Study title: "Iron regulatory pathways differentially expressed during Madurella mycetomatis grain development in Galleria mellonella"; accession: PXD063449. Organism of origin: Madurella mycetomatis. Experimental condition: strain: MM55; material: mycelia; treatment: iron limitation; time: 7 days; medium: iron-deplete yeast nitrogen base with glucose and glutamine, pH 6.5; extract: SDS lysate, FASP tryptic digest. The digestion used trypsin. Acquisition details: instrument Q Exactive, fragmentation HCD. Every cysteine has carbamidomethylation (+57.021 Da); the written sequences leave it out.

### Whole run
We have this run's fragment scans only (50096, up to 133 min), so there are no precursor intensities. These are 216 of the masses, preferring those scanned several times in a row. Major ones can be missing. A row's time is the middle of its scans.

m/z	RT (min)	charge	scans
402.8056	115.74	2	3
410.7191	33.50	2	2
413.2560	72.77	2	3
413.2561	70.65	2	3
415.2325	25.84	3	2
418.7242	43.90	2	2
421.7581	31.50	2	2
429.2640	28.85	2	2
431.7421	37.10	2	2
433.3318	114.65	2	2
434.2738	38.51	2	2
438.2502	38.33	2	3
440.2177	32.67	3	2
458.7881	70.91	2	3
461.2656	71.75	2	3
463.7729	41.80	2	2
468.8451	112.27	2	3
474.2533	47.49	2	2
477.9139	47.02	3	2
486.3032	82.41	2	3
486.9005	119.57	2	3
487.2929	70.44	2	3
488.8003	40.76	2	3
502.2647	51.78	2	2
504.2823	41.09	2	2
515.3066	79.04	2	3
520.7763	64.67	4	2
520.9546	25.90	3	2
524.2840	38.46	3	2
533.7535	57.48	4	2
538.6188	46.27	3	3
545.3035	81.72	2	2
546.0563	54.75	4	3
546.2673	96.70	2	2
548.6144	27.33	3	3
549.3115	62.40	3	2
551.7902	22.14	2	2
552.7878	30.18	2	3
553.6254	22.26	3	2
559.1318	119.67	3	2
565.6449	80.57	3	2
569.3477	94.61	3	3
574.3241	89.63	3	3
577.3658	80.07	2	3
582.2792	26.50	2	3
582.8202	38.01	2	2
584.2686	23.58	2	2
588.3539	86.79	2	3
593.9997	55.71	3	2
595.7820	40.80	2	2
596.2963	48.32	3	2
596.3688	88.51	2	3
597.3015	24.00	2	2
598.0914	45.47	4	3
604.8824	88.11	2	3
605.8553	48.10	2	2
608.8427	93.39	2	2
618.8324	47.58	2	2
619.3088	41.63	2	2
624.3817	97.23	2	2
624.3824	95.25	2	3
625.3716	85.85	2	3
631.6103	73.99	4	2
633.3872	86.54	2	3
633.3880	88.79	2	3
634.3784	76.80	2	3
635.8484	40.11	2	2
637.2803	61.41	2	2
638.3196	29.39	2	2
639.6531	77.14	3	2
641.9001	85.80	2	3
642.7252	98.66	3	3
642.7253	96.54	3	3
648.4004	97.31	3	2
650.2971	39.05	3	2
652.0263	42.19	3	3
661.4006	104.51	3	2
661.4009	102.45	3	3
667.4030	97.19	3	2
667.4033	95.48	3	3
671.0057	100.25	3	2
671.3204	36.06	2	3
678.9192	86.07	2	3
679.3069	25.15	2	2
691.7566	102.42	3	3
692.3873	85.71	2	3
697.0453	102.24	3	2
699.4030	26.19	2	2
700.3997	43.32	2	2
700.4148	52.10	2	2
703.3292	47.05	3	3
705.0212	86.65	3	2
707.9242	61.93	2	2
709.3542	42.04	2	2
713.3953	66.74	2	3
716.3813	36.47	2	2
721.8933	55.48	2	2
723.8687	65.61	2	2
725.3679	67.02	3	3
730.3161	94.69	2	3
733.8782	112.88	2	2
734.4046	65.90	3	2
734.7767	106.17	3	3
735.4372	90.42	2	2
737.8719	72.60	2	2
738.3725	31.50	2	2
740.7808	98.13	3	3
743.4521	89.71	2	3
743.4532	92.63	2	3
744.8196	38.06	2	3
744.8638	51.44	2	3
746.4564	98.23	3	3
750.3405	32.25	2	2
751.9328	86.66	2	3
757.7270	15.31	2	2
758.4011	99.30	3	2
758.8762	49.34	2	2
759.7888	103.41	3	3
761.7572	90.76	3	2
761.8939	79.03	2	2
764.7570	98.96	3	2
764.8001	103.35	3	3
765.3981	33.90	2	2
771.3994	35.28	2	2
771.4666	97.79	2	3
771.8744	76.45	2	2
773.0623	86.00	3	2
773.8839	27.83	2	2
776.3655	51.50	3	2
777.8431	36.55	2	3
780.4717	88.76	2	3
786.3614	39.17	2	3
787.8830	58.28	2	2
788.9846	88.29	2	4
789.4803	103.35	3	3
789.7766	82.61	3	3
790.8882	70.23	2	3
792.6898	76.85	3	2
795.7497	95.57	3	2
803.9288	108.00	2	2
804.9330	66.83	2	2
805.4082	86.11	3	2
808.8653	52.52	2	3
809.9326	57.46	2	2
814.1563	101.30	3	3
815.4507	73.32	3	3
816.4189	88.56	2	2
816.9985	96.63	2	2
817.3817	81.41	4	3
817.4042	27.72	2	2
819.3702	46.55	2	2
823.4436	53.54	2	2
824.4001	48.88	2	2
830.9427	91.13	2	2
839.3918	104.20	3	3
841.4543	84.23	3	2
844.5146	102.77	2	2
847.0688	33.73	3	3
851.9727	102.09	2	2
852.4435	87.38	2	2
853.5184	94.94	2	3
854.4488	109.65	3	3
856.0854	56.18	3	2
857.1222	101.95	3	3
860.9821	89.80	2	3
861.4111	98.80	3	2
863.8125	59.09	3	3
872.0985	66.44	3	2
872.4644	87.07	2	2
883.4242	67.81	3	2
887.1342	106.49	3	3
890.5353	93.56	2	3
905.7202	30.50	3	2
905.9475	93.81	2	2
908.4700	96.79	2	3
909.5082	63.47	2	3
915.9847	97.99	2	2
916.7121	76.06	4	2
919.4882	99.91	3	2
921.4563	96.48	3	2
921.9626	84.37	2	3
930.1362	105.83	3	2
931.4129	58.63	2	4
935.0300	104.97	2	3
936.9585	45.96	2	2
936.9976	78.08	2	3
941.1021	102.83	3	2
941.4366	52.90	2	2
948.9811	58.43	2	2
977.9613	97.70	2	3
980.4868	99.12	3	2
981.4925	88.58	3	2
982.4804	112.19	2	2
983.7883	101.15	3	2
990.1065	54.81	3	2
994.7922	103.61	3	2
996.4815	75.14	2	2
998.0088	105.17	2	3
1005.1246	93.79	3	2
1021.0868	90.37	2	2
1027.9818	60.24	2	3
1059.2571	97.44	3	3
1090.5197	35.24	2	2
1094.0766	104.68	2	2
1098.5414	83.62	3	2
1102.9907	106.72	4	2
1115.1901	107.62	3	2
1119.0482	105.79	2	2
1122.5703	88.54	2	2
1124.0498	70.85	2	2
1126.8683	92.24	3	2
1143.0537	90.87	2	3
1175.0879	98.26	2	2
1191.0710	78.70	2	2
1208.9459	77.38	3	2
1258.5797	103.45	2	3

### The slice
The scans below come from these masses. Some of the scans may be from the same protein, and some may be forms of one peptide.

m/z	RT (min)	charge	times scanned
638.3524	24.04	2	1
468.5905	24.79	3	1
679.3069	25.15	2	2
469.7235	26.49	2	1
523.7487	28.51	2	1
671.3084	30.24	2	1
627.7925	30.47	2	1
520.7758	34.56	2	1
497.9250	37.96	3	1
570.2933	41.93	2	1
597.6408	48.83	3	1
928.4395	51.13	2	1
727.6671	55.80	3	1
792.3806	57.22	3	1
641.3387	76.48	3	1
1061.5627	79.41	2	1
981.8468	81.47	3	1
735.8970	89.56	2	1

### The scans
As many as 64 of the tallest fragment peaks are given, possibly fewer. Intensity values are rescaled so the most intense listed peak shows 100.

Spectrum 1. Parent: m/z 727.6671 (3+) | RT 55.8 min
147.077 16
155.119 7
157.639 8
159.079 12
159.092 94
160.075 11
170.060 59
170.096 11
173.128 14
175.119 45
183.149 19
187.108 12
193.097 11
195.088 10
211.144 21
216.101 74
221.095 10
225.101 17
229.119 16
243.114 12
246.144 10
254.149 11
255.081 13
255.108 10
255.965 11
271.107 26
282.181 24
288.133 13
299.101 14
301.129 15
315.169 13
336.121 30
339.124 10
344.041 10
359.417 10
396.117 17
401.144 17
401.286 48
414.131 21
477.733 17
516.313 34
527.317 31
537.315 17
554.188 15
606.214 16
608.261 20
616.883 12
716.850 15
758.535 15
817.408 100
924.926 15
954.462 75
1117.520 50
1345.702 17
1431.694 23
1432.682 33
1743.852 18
Candidate: WEDGYVSGAVYHGEDDLLR
Est. probability: 0.90
Annotation: 175.12 -> y1, 401.29 -> y3, 516.31 -> y4, 817.41 -> y7, 954.46 -> y8, 477.73 -> y8^2+, 1117.52 -> y9, 1431.69 -> y13, 924.93 -> y17-NH3^2+, 288.13 -> a2, 336.12 -> int(DGY), 159.09 -> immonium W

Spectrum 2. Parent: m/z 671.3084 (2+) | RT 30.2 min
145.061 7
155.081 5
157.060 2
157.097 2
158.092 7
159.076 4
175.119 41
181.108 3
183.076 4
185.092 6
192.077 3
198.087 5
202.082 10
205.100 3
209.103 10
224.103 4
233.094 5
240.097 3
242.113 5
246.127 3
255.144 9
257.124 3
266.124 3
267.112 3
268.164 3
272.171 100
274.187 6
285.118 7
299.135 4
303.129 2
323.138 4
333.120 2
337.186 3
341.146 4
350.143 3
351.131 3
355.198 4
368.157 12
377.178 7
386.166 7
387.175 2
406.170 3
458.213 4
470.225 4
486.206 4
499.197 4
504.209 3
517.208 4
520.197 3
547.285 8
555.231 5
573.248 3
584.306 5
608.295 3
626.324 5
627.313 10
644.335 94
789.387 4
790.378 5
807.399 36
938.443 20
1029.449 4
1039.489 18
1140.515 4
Candidate: SGGTTMYPGLSDR
Est. probability: 0.99
Annotation: 175.12 -> y1, 377.18 -> y3, 547.29 -> y5, 644.34 -> y6, 807.40 -> y7, 938.44 -> y8, 1039.49 -> y9, 145.06 -> b2, 202.08 -> b3, 303.13 -> b4, 158.09 -> y1-NH3, 626.32 -> y6-H2O, 627.31 -> y6-NH3, 789.39 -> y7-H2O, 790.38 -> y7-NH3, 285.12 -> b4-H2O, 386.17 -> b5-H2O, 517.21 -> b6-H2O, 155.08 -> int(PG), 159.08 -> int(GT), 205.10 -> int(TM-CO), 233.09 -> int(TM), 268.16 -> int(PGL), 355.20 -> int(PGLS), 470.23 -> int(PGLSD)

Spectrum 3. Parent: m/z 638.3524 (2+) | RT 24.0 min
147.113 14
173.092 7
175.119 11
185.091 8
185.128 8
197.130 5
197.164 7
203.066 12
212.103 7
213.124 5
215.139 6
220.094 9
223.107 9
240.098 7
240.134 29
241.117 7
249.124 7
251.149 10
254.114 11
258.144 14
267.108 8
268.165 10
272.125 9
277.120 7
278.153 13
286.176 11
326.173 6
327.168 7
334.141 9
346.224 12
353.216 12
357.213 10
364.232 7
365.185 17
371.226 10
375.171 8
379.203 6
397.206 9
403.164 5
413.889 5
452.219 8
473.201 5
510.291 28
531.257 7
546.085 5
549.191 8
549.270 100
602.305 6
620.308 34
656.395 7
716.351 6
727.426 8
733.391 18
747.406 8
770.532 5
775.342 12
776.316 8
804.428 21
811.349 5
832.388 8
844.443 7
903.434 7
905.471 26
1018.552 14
Candidate: KEITALAPSSMK
Est. probability: 0.99
Annotation: 147.11 -> y1, 278.15 -> y2, 365.19 -> y3, 452.22 -> y4, 549.27 -> y5, 620.31 -> y6, 733.39 -> y7, 804.43 -> y8, 905.47 -> y9, 1018.55 -> y10, 258.14 -> b2, 371.23 -> b3, 656.40 -> b6, 727.43 -> b7, 531.26 -> y5-H2O, 602.31 -> y6-H2O, 240.13 -> b2-H2O, 241.12 -> b2-NH3, 353.22 -> b3-H2O, 173.09 -> int(TA), 185.09 -> int(PS), 185.13 -> int(AL), 197.13 -> int(IT-H2O), 215.14 -> int(IT), 254.11 -> int(PSS-H2O), 268.17 -> int(ITA-H2O), 272.13 -> int(PSS), 286.18 -> int(ITA), 357.21 -> int(TALA), 403.16 -> int(PSSM)

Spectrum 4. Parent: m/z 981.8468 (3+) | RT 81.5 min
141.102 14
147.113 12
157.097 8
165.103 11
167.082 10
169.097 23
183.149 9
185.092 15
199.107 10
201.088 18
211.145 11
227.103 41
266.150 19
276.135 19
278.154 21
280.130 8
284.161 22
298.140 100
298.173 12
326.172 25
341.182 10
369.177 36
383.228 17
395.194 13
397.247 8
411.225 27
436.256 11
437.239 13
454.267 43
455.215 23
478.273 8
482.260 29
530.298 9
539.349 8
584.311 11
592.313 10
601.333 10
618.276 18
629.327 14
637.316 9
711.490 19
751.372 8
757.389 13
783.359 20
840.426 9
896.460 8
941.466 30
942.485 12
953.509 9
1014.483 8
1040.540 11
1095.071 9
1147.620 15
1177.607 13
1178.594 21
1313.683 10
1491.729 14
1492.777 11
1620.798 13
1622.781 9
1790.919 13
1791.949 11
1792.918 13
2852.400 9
Candidate: APEALFQPSVLGLESGGIHVTTFNSIMK
Est. probability: 0.99
Annotation: 147.11 -> y1, 278.15 -> y2, 478.27 -> y4, 592.31 -> y5, 840.43 -> y7, 1177.61 -> y10, 1620.80 -> y15, 1790.92 -> y17, 169.10 -> b2, 298.14 -> b3, 369.18 -> b4, 482.26 -> b5, 629.33 -> b6, 757.39 -> b7, 941.47 -> b9, 1040.54 -> b10, 280.13 -> b3-H2O, 141.10 -> a2, 341.18 -> a4, 454.27 -> a5, 601.33 -> a6, 266.15 -> int(PSV-H2O), 284.16 -> int(PSV), 397.25 -> int(PSVL), 411.23 -> int(PEAL)

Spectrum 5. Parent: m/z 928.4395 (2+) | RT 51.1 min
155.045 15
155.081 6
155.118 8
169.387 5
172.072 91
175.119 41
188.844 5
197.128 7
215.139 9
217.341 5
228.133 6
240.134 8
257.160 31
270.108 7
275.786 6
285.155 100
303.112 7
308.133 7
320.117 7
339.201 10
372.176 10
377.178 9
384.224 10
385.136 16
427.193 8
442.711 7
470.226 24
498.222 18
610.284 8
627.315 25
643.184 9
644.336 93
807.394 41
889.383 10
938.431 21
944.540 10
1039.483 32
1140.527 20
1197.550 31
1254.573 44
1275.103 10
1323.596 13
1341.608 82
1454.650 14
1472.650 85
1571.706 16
Compared with scan 2, the neutral mass is about 514.26 Da heavier. The peaks in common include scan 2's y1, y3, y6, y7, y8 and y9.
Candidate: GNIVMSGGTTMYPGLSDR
Est. probability: 0.99
Annotation: 175.12 -> y1, 377.18 -> y3, 644.34 -> y6, 807.39 -> y7, 938.43 -> y8, 1039.48 -> y9, 1140.53 -> y10, 1197.55 -> y11, 1254.57 -> y12, 1341.61 -> y13, 1472.65 -> y14, 1571.71 -> y15, 172.07 -> b2, 285.16 -> b3, 384.22 -> b4, 627.32 -> y6-NH3, 1323.60 -> y13-H2O, 1454.65 -> y14-H2O, 155.05 -> b2-NH3, 257.16 -> a3, 155.08 -> int(PG), 228.13 -> int(NI), 470.23 -> int(PGLSD)

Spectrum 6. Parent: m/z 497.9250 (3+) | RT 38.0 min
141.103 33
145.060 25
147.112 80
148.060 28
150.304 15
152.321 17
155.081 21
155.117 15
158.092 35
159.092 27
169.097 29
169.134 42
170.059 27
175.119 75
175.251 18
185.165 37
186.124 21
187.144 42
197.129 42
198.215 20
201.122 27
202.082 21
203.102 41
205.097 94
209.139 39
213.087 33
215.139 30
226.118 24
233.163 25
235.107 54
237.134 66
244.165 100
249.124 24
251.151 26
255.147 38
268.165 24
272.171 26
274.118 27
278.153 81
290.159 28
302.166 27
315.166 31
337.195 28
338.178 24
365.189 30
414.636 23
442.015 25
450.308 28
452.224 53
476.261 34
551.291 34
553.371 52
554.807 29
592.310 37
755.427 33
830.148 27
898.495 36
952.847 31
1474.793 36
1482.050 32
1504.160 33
Compared with scan 4, this peptide measures about 1451.77 Da lighter. Shared peaks include scan 4's y1, y2 and y5.
Candidate: SGGIHVTTFNSIMK
Est. probability: 0.99
Annotation: 147.11 -> y1, 278.15 -> y2, 592.31 -> y5, 145.06 -> b2, 202.08 -> b3, 315.17 -> b4, 452.22 -> b5, 551.29 -> b6

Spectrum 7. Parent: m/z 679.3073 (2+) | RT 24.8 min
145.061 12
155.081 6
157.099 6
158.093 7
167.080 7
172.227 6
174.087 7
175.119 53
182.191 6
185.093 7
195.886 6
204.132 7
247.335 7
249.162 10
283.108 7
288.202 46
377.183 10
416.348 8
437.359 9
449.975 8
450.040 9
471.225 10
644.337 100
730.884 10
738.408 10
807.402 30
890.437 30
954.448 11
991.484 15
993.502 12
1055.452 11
Relative to scan 2, this peptide measures about 16.00 Da heavier. Shared peaks include that scan's b2, y1, y3, y6 and y7. Shifted by that mass: that scan's y8 to 954.45.
Candidate: SGGTTM(ox)YPGLSDR
Est. probability: 0.99
Annotation: 175.12 -> y1, 377.18 -> y3, 644.34 -> y6, 807.40 -> y7, 954.45 -> y8, 145.06 -> b2, 158.09 -> y1-NH3, 890.44 -> y8-CH4SO, 991.48 -> y9-CH4SO, 174.09 -> a3, 155.08 -> int(PG)

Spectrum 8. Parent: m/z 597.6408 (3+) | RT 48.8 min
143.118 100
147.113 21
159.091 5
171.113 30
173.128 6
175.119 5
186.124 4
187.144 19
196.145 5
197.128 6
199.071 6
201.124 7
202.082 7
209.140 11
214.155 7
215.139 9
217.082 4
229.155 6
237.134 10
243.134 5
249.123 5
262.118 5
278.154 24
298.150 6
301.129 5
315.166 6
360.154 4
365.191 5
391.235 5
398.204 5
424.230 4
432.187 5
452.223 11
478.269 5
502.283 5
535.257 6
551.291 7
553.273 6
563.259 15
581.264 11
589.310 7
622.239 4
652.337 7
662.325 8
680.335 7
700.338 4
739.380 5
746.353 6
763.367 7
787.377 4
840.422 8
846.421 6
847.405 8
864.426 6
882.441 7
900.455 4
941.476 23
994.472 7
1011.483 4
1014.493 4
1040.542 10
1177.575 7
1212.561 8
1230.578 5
Against scan 4, this peptide measures about 1152.62 Da lighter. Recurring here: scan 4's y1, y2, y4 and y7.
Candidate: GLESGGIHVTTFNSIMK
Est. probability: 0.99
Annotation: 147.11 -> y1, 278.15 -> y2, 391.24 -> y3, 478.27 -> y4, 739.38 -> y6, 840.42 -> y7, 941.48 -> y8, 1040.54 -> y9, 589.31 -> y10^2+, 171.11 -> b2, 143.12 -> a2, 173.13 -> int(VT-CO), 199.07 -> int(ES-H2O), 201.12 -> int(VT), 202.08 -> int(NS), 209.14 -> int(HV-CO), 215.14 -> int(LE-CO), 217.08 -> int(ES), 237.13 -> int(HV), 243.13 -> int(LE), 249.12 -> int(TF), 262.12 -> int(FN), 315.17 -> int(NSI), 365.19 -> int(GGIH)

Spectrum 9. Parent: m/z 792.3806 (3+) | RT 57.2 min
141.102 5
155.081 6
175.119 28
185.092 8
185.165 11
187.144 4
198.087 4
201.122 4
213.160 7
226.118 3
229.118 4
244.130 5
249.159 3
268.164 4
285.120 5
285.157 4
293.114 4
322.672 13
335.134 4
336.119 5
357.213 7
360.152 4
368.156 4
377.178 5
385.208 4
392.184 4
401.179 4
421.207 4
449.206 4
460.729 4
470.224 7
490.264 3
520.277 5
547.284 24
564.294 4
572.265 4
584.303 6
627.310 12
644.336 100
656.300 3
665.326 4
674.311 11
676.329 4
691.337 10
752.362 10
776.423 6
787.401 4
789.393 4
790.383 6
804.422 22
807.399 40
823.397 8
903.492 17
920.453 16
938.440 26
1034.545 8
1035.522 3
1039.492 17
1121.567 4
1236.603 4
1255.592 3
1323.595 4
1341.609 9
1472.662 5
Relative to scan 5, the neutral mass is about 519.26 Da heavier. Shared peaks include that scan's y1, y3, y6, y7, y8, y9, y13 and y14. Shifted by that mass: that scan's b2 to 691.34 (b6 here), b3 to 804.42 (b7 here), b4 to 903.49 (b8 here).
Candidate: KDLYGNIVMSGGTTMYPGLSDR
Est. probability: 0.99
Annotation: 175.12 -> y1, 377.18 -> y3, 490.26 -> y4, 547.28 -> y5, 644.34 -> y6, 322.67 -> y6^2+, 807.40 -> y7, 938.44 -> y8, 1039.49 -> y9, 1341.61 -> y13, 1472.66 -> y14, 244.13 -> b2, 357.21 -> b3, 520.28 -> b4, 691.34 -> b6, 804.42 -> b7, 903.49 -> b8, 1121.57 -> b10, 360.15 -> y3-NH3, 627.31 -> y6-NH3, 789.39 -> y7-H2O, 1323.60 -> y13-H2O, 226.12 -> b2-H2O, 674.31 -> b6-NH3, 787.40 -> b7-NH3, 155.08 -> int(PG), 185.17 -> int(IV-CO), 201.12 -> int(LS), 213.16 -> int(IV), 229.12 -> int(DL), 268.16 -> int(PGL), 285.16 -> int(GNI), 335.13 -> int(YGN), 392.18 -> int(DLY), 449.21 -> int(DLYG), 470.22 -> int(PGLSD)

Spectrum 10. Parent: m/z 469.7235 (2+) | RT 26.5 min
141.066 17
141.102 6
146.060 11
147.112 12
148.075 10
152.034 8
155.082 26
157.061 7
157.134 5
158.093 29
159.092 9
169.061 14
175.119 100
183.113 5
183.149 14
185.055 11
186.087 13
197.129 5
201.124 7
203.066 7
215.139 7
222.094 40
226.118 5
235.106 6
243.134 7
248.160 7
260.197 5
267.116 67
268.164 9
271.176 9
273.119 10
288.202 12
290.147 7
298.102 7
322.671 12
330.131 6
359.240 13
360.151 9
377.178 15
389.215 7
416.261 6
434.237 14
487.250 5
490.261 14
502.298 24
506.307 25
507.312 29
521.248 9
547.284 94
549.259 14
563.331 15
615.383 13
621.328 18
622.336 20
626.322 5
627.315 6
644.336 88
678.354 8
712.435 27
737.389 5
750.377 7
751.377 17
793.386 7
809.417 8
Compared with scan 2, the neutral mass is about 403.17 Da lighter. Shared peaks include scan 2's y1, y3, y5 and y6.
Candidate: MYPGLSDR
Est. probability: 0.99
Annotation: 175.12 -> y1, 290.15 -> y2, 377.18 -> y3, 490.26 -> y4, 547.28 -> y5, 644.34 -> y6, 322.67 -> y6^2+, 158.09 -> y1-NH3, 273.12 -> y2-NH3, 360.15 -> y3-NH3, 626.32 -> y6-H2O, 627.32 -> y6-NH3, 267.12 -> a2, 155.08 -> int(PG), 183.11 -> int(LS-H2O), 185.06 -> int(SD-H2O), 201.12 -> int(LS), 203.07 -> int(SD), 268.16 -> int(PGL)

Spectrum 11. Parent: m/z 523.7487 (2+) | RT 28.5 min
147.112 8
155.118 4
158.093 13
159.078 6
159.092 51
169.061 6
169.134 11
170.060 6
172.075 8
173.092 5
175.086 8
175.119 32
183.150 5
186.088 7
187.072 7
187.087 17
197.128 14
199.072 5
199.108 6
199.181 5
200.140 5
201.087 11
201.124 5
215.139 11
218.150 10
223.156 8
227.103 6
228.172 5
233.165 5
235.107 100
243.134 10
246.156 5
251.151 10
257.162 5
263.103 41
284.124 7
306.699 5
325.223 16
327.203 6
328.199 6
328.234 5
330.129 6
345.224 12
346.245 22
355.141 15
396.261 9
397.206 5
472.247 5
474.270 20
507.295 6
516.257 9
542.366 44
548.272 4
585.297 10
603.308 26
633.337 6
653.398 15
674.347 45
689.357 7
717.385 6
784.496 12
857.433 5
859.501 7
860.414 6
Candidate: EGWAEEAVR
Est. probability: 0.99
Annotation: 175.12 -> y1, 345.22 -> y3, 474.27 -> y4, 603.31 -> y5, 674.35 -> y6, 187.07 -> b2, 158.09 -> y1-NH3, 257.16 -> y2-NH3, 328.20 -> y3-NH3, 585.30 -> y5-H2O, 169.06 -> b2-H2O, 355.14 -> b3-H2O, 159.08 -> a2, 330.13 -> int(AEE), 159.09 -> immonium W

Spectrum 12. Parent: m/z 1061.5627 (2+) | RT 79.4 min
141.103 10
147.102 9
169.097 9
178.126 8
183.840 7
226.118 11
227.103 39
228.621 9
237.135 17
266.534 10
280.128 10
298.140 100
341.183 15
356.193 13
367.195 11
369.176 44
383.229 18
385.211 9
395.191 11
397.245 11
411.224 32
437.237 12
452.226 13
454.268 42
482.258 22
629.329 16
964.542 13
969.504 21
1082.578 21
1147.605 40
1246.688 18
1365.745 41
Compared with scan 4, this peptide measures about 821.41 Da lighter. Shared peaks include scan 4's b2, b3, b4, b5 and b6. Shifted by that mass: scan 4's y10 to 356.19 (y3 here), y17 to 969.50 (y10 here).
Candidate: APEALFQPSVLGLESGGIHVT
Est. probability: 0.90
Annotation: 356.19 -> y3, 969.50 -> y10, 1082.58 -> y11, 1365.75 -> y14, 169.10 -> b2, 298.14 -> b3, 369.18 -> b4, 482.26 -> b5, 629.33 -> b6, 280.13 -> b3-H2O, 141.10 -> a2, 341.18 -> a4, 454.27 -> a5, 226.12 -> int(QP), 227.10 -> int(PE), 237.14 -> int(HV), 397.25 -> int(PSVL), 411.22 -> int(PEAL)

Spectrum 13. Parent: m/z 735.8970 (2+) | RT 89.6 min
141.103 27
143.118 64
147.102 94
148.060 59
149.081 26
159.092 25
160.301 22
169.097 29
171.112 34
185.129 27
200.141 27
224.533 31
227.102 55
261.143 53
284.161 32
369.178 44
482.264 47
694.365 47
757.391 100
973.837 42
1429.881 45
Against scan 12, the neutral mass is about 651.33 Da lighter. The peaks in common include scan 12's b2, b4 and b5.
Candidate: APEALFQPSVLGLE
Est. probability: 0.90
Annotation: 148.06 -> y1, 261.14 -> y2, 169.10 -> b2, 369.18 -> b4, 482.26 -> b5, 757.39 -> b7, 141.10 -> a2, 284.16 -> int(PSV)

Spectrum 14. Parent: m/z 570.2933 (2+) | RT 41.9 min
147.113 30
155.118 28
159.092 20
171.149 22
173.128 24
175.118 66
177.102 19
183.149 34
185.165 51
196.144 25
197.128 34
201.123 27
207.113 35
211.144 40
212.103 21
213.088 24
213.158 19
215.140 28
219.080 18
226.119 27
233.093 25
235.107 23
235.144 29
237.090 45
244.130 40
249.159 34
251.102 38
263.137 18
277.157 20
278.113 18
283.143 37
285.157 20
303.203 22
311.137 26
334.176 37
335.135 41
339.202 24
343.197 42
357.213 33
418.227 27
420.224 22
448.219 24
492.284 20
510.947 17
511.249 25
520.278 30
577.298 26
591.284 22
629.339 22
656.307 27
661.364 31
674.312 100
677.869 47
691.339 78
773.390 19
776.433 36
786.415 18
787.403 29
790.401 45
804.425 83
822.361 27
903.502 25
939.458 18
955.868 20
Relative to scan 9, the neutral mass is about 1235.55 Da lighter. Shared peaks include scan 9's b2, b3, b4, b6, b7 and b8.
Candidate: KDLYGNIVMS
Est. probability: 0.99
Annotation: 237.09 -> y2, 244.13 -> b2, 357.21 -> b3, 520.28 -> b4, 577.30 -> b5, 691.34 -> b6, 804.43 -> b7, 903.50 -> b8, 219.08 -> y2-H2O, 226.12 -> b2-H2O, 339.20 -> b3-H2O, 674.31 -> b6-NH3, 786.42 -> b7-H2O, 787.40 -> b7-NH3, 492.28 -> a4, 776.43 -> a7, 285.16 -> int(GNI), 334.18 -> int(LYG), 335.14 -> int(YGN), 448.22 -> int(LYGN)

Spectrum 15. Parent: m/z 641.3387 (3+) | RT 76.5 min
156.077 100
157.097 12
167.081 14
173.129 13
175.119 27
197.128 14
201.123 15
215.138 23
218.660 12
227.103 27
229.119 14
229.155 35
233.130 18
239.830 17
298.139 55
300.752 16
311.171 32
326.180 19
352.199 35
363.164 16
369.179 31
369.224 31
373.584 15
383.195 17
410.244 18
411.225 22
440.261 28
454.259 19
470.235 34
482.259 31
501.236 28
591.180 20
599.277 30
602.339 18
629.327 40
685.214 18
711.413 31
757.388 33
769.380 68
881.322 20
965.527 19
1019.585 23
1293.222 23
Compared with scan 12, the neutral mass is about 200.12 Da lighter. Recurring here: scan 12's b3, b4, b5 and b6. Moved by the same mass: that scan's y3 to 156.08 (y1 here), y10 to 769.38 (y8 here).
Candidate: APEALFQPSVLGLESGGIH
Est. probability: 0.99
Annotation: 156.08 -> y1, 326.18 -> y3, 470.24 -> y5, 599.28 -> y6, 769.38 -> y8, 298.14 -> b3, 369.18 -> b4, 482.26 -> b5, 629.33 -> b6, 757.39 -> b7, 411.23 -> int(PEAL)

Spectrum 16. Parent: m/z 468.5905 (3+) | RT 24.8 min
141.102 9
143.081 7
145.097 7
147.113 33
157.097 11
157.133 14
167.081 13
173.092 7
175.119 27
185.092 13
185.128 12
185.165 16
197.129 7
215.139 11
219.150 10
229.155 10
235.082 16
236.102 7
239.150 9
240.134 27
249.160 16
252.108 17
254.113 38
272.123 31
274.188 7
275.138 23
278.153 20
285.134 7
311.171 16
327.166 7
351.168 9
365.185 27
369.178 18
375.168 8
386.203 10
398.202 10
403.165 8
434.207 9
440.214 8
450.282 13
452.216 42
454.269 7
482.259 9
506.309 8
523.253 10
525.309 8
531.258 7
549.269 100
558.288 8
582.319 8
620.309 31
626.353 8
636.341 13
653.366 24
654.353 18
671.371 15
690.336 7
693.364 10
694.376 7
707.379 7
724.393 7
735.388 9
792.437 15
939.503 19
Against scan 3, the neutral mass is about 128.06 Da heavier. Recurring here: scan 3's y1, y2, y3, y4, y5 and y6. Shifted by that mass: that scan's b2 to 386.20 (b3 here).
Candidate: QKEITALAPSSMK
Est. probability: 0.99
Annotation: 147.11 -> y1, 278.15 -> y2, 365.19 -> y3, 452.22 -> y4, 549.27 -> y5, 275.14 -> y5^2+, 620.31 -> y6, 386.20 -> b3, 671.37 -> b6, 434.21 -> y4-H2O, 531.26 -> y5-H2O, 239.15 -> b2-H2O, 240.13 -> b2-NH3, 369.18 -> b3-NH3, 185.09 -> b3-NH3^2+, 482.26 -> b4-NH3, 582.32 -> b5-H2O, 653.37 -> b6-H2O, 145.10 -> int(TA-CO), 157.13 -> int(AL-CO), 173.09 -> int(TA), 185.13 -> int(AL), 197.13 -> int(IT-H2O), 215.14 -> int(IT), 254.11 -> int(PSS-H2O), 272.12 -> int(PSS), 403.17 -> int(PSSM)

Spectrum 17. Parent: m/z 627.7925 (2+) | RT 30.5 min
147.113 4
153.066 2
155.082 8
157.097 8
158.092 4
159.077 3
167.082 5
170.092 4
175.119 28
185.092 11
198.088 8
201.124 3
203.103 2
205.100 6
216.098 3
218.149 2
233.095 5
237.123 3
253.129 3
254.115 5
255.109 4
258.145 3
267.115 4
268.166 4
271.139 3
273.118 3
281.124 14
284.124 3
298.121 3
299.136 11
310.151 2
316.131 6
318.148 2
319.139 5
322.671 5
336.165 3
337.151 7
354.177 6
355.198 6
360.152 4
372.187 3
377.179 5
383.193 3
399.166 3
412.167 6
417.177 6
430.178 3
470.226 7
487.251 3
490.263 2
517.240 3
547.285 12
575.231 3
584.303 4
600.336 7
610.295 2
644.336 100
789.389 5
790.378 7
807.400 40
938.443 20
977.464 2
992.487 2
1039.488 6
Compared with scan 2, this peptide measures about 87.03 Da lighter. The peaks in common include scan 2's y1, y3, y5, y6, y7, y8 and y9. Moved by the same mass: that scan's b4 to 216.10 (b3 here).
Candidate: GGTTMYPGLSDR
Est. probability: 0.99
Annotation: 175.12 -> y1, 377.18 -> y3, 490.26 -> y4, 547.29 -> y5, 644.34 -> y6, 322.67 -> y6^2+, 807.40 -> y7, 938.44 -> y8, 1039.49 -> y9, 216.10 -> b3, 158.09 -> y1-NH3, 273.12 -> y2-NH3, 360.15 -> y3-NH3, 789.39 -> y7-H2O, 790.38 -> y7-NH3, 198.09 -> b3-H2O, 299.14 -> b4-H2O, 430.18 -> b5-H2O, 155.08 -> int(PG), 159.08 -> int(GT), 185.09 -> int(TT-H2O), 201.12 -> int(LS), 203.10 -> int(TT), 205.10 -> int(TM-CO), 233.10 -> int(TM), 258.15 -> int(GLS), 268.17 -> int(PGL), 318.15 -> int(YPG), 355.20 -> int(PGLS), 470.23 -> int(PGLSD)

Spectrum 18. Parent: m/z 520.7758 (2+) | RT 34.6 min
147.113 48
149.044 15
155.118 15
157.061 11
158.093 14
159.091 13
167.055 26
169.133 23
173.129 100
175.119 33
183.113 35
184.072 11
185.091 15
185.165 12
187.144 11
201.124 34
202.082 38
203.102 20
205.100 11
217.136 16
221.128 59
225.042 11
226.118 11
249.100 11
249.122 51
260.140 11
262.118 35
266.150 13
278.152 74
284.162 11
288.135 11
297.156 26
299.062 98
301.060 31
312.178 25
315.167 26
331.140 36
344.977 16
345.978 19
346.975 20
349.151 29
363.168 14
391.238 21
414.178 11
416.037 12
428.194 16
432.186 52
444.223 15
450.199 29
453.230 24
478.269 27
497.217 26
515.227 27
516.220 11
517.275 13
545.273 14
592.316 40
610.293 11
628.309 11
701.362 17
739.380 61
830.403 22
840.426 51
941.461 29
Against scan 6, the neutral mass is about 451.22 Da lighter. Shared peaks include that scan's y1, y2 and y5.
Candidate: VTTFNSIMK
Est. probability: 0.99
Annotation: 147.11 -> y1, 278.15 -> y2, 391.24 -> y3, 478.27 -> y4, 592.32 -> y5, 739.38 -> y6, 840.43 -> y7, 201.12 -> b2, 260.14 -> y2-H2O, 183.11 -> b2-H2O, 284.16 -> b3-H2O, 545.27 -> b5-H2O, 173.13 -> a2, 297.16 -> int(NSI-H2O), 315.17 -> int(NSI), 331.14 -> int(FNS-H2O), 349.15 -> int(FNS), 363.17 -> int(TFN), 450.20 -> int(TFNS)

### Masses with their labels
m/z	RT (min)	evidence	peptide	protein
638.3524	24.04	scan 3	KEITALAPSSMK	Actin (A0A175W1E5)
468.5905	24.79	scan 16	QKEITALAPSSMK	Actin (A0A175W1E5)
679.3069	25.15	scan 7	SGGTTM(ox)YPGLSDR	Actin (A0A175W1E5)
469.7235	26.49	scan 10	MYPGLSDR	Actin (A0A175W1E5)
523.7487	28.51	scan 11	EGWAEEAVR	sphinganine-1-phosphate aldolase (A0A175W925)
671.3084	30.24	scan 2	SGGTTMYPGLSDR	Actin (A0A175W1E5)
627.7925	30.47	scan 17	GGTTMYPGLSDR	Actin (A0A175W1E5)
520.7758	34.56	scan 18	VTTFNSIMK	Actin (A0A175W1E5)
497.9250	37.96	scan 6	SGGIHVTTFNSIMK	Actin (A0A175W1E5)
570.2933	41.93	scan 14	KDLYGNIVMS	Actin (A0A175W1E5)
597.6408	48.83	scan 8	GLESGGIHVTTFNSIMK	Actin (A0A175W1E5)
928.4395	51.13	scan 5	GNIVMSGGTTMYPGLSDR	Actin (A0A175W1E5)
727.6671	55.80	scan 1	WEDGYVSGAVYHGEDDLLR	sphinganine-1-phosphate aldolase (A0A175W925)
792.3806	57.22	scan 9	KDLYGNIVMSGGTTMYPGLSDR	Actin (A0A175W1E5)
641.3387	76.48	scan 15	APEALFQPSVLGLESGGIH	Actin (A0A175W1E5)
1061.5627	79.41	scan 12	APEALFQPSVLGLESGGIHVT	Actin (A0A175W1E5)
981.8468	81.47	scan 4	APEALFQPSVLGLESGGIHVTTFNSIMK	Actin (A0A175W1E5)
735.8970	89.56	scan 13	APEALFQPSVLGLE	Actin (A0A175W1E5)

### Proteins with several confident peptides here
- Scans 1 and 11: 2 peptides of sphinganine-1-phosphate aldolase (MMYC01_202354, A0A175W925). These scans cover residues 119-127 and 141-159 of its 542 residues.
- Scans 2, 3, 4, 5, 6, 7, 8, 9, 10, 12, 13, 14, 15, 16, 17 and 18: 15 peptides of Actin (MMYC01_205364, A0A175W1E5). These scans cover residues 257-284, 291-312 and 314-326 of its 375 residues.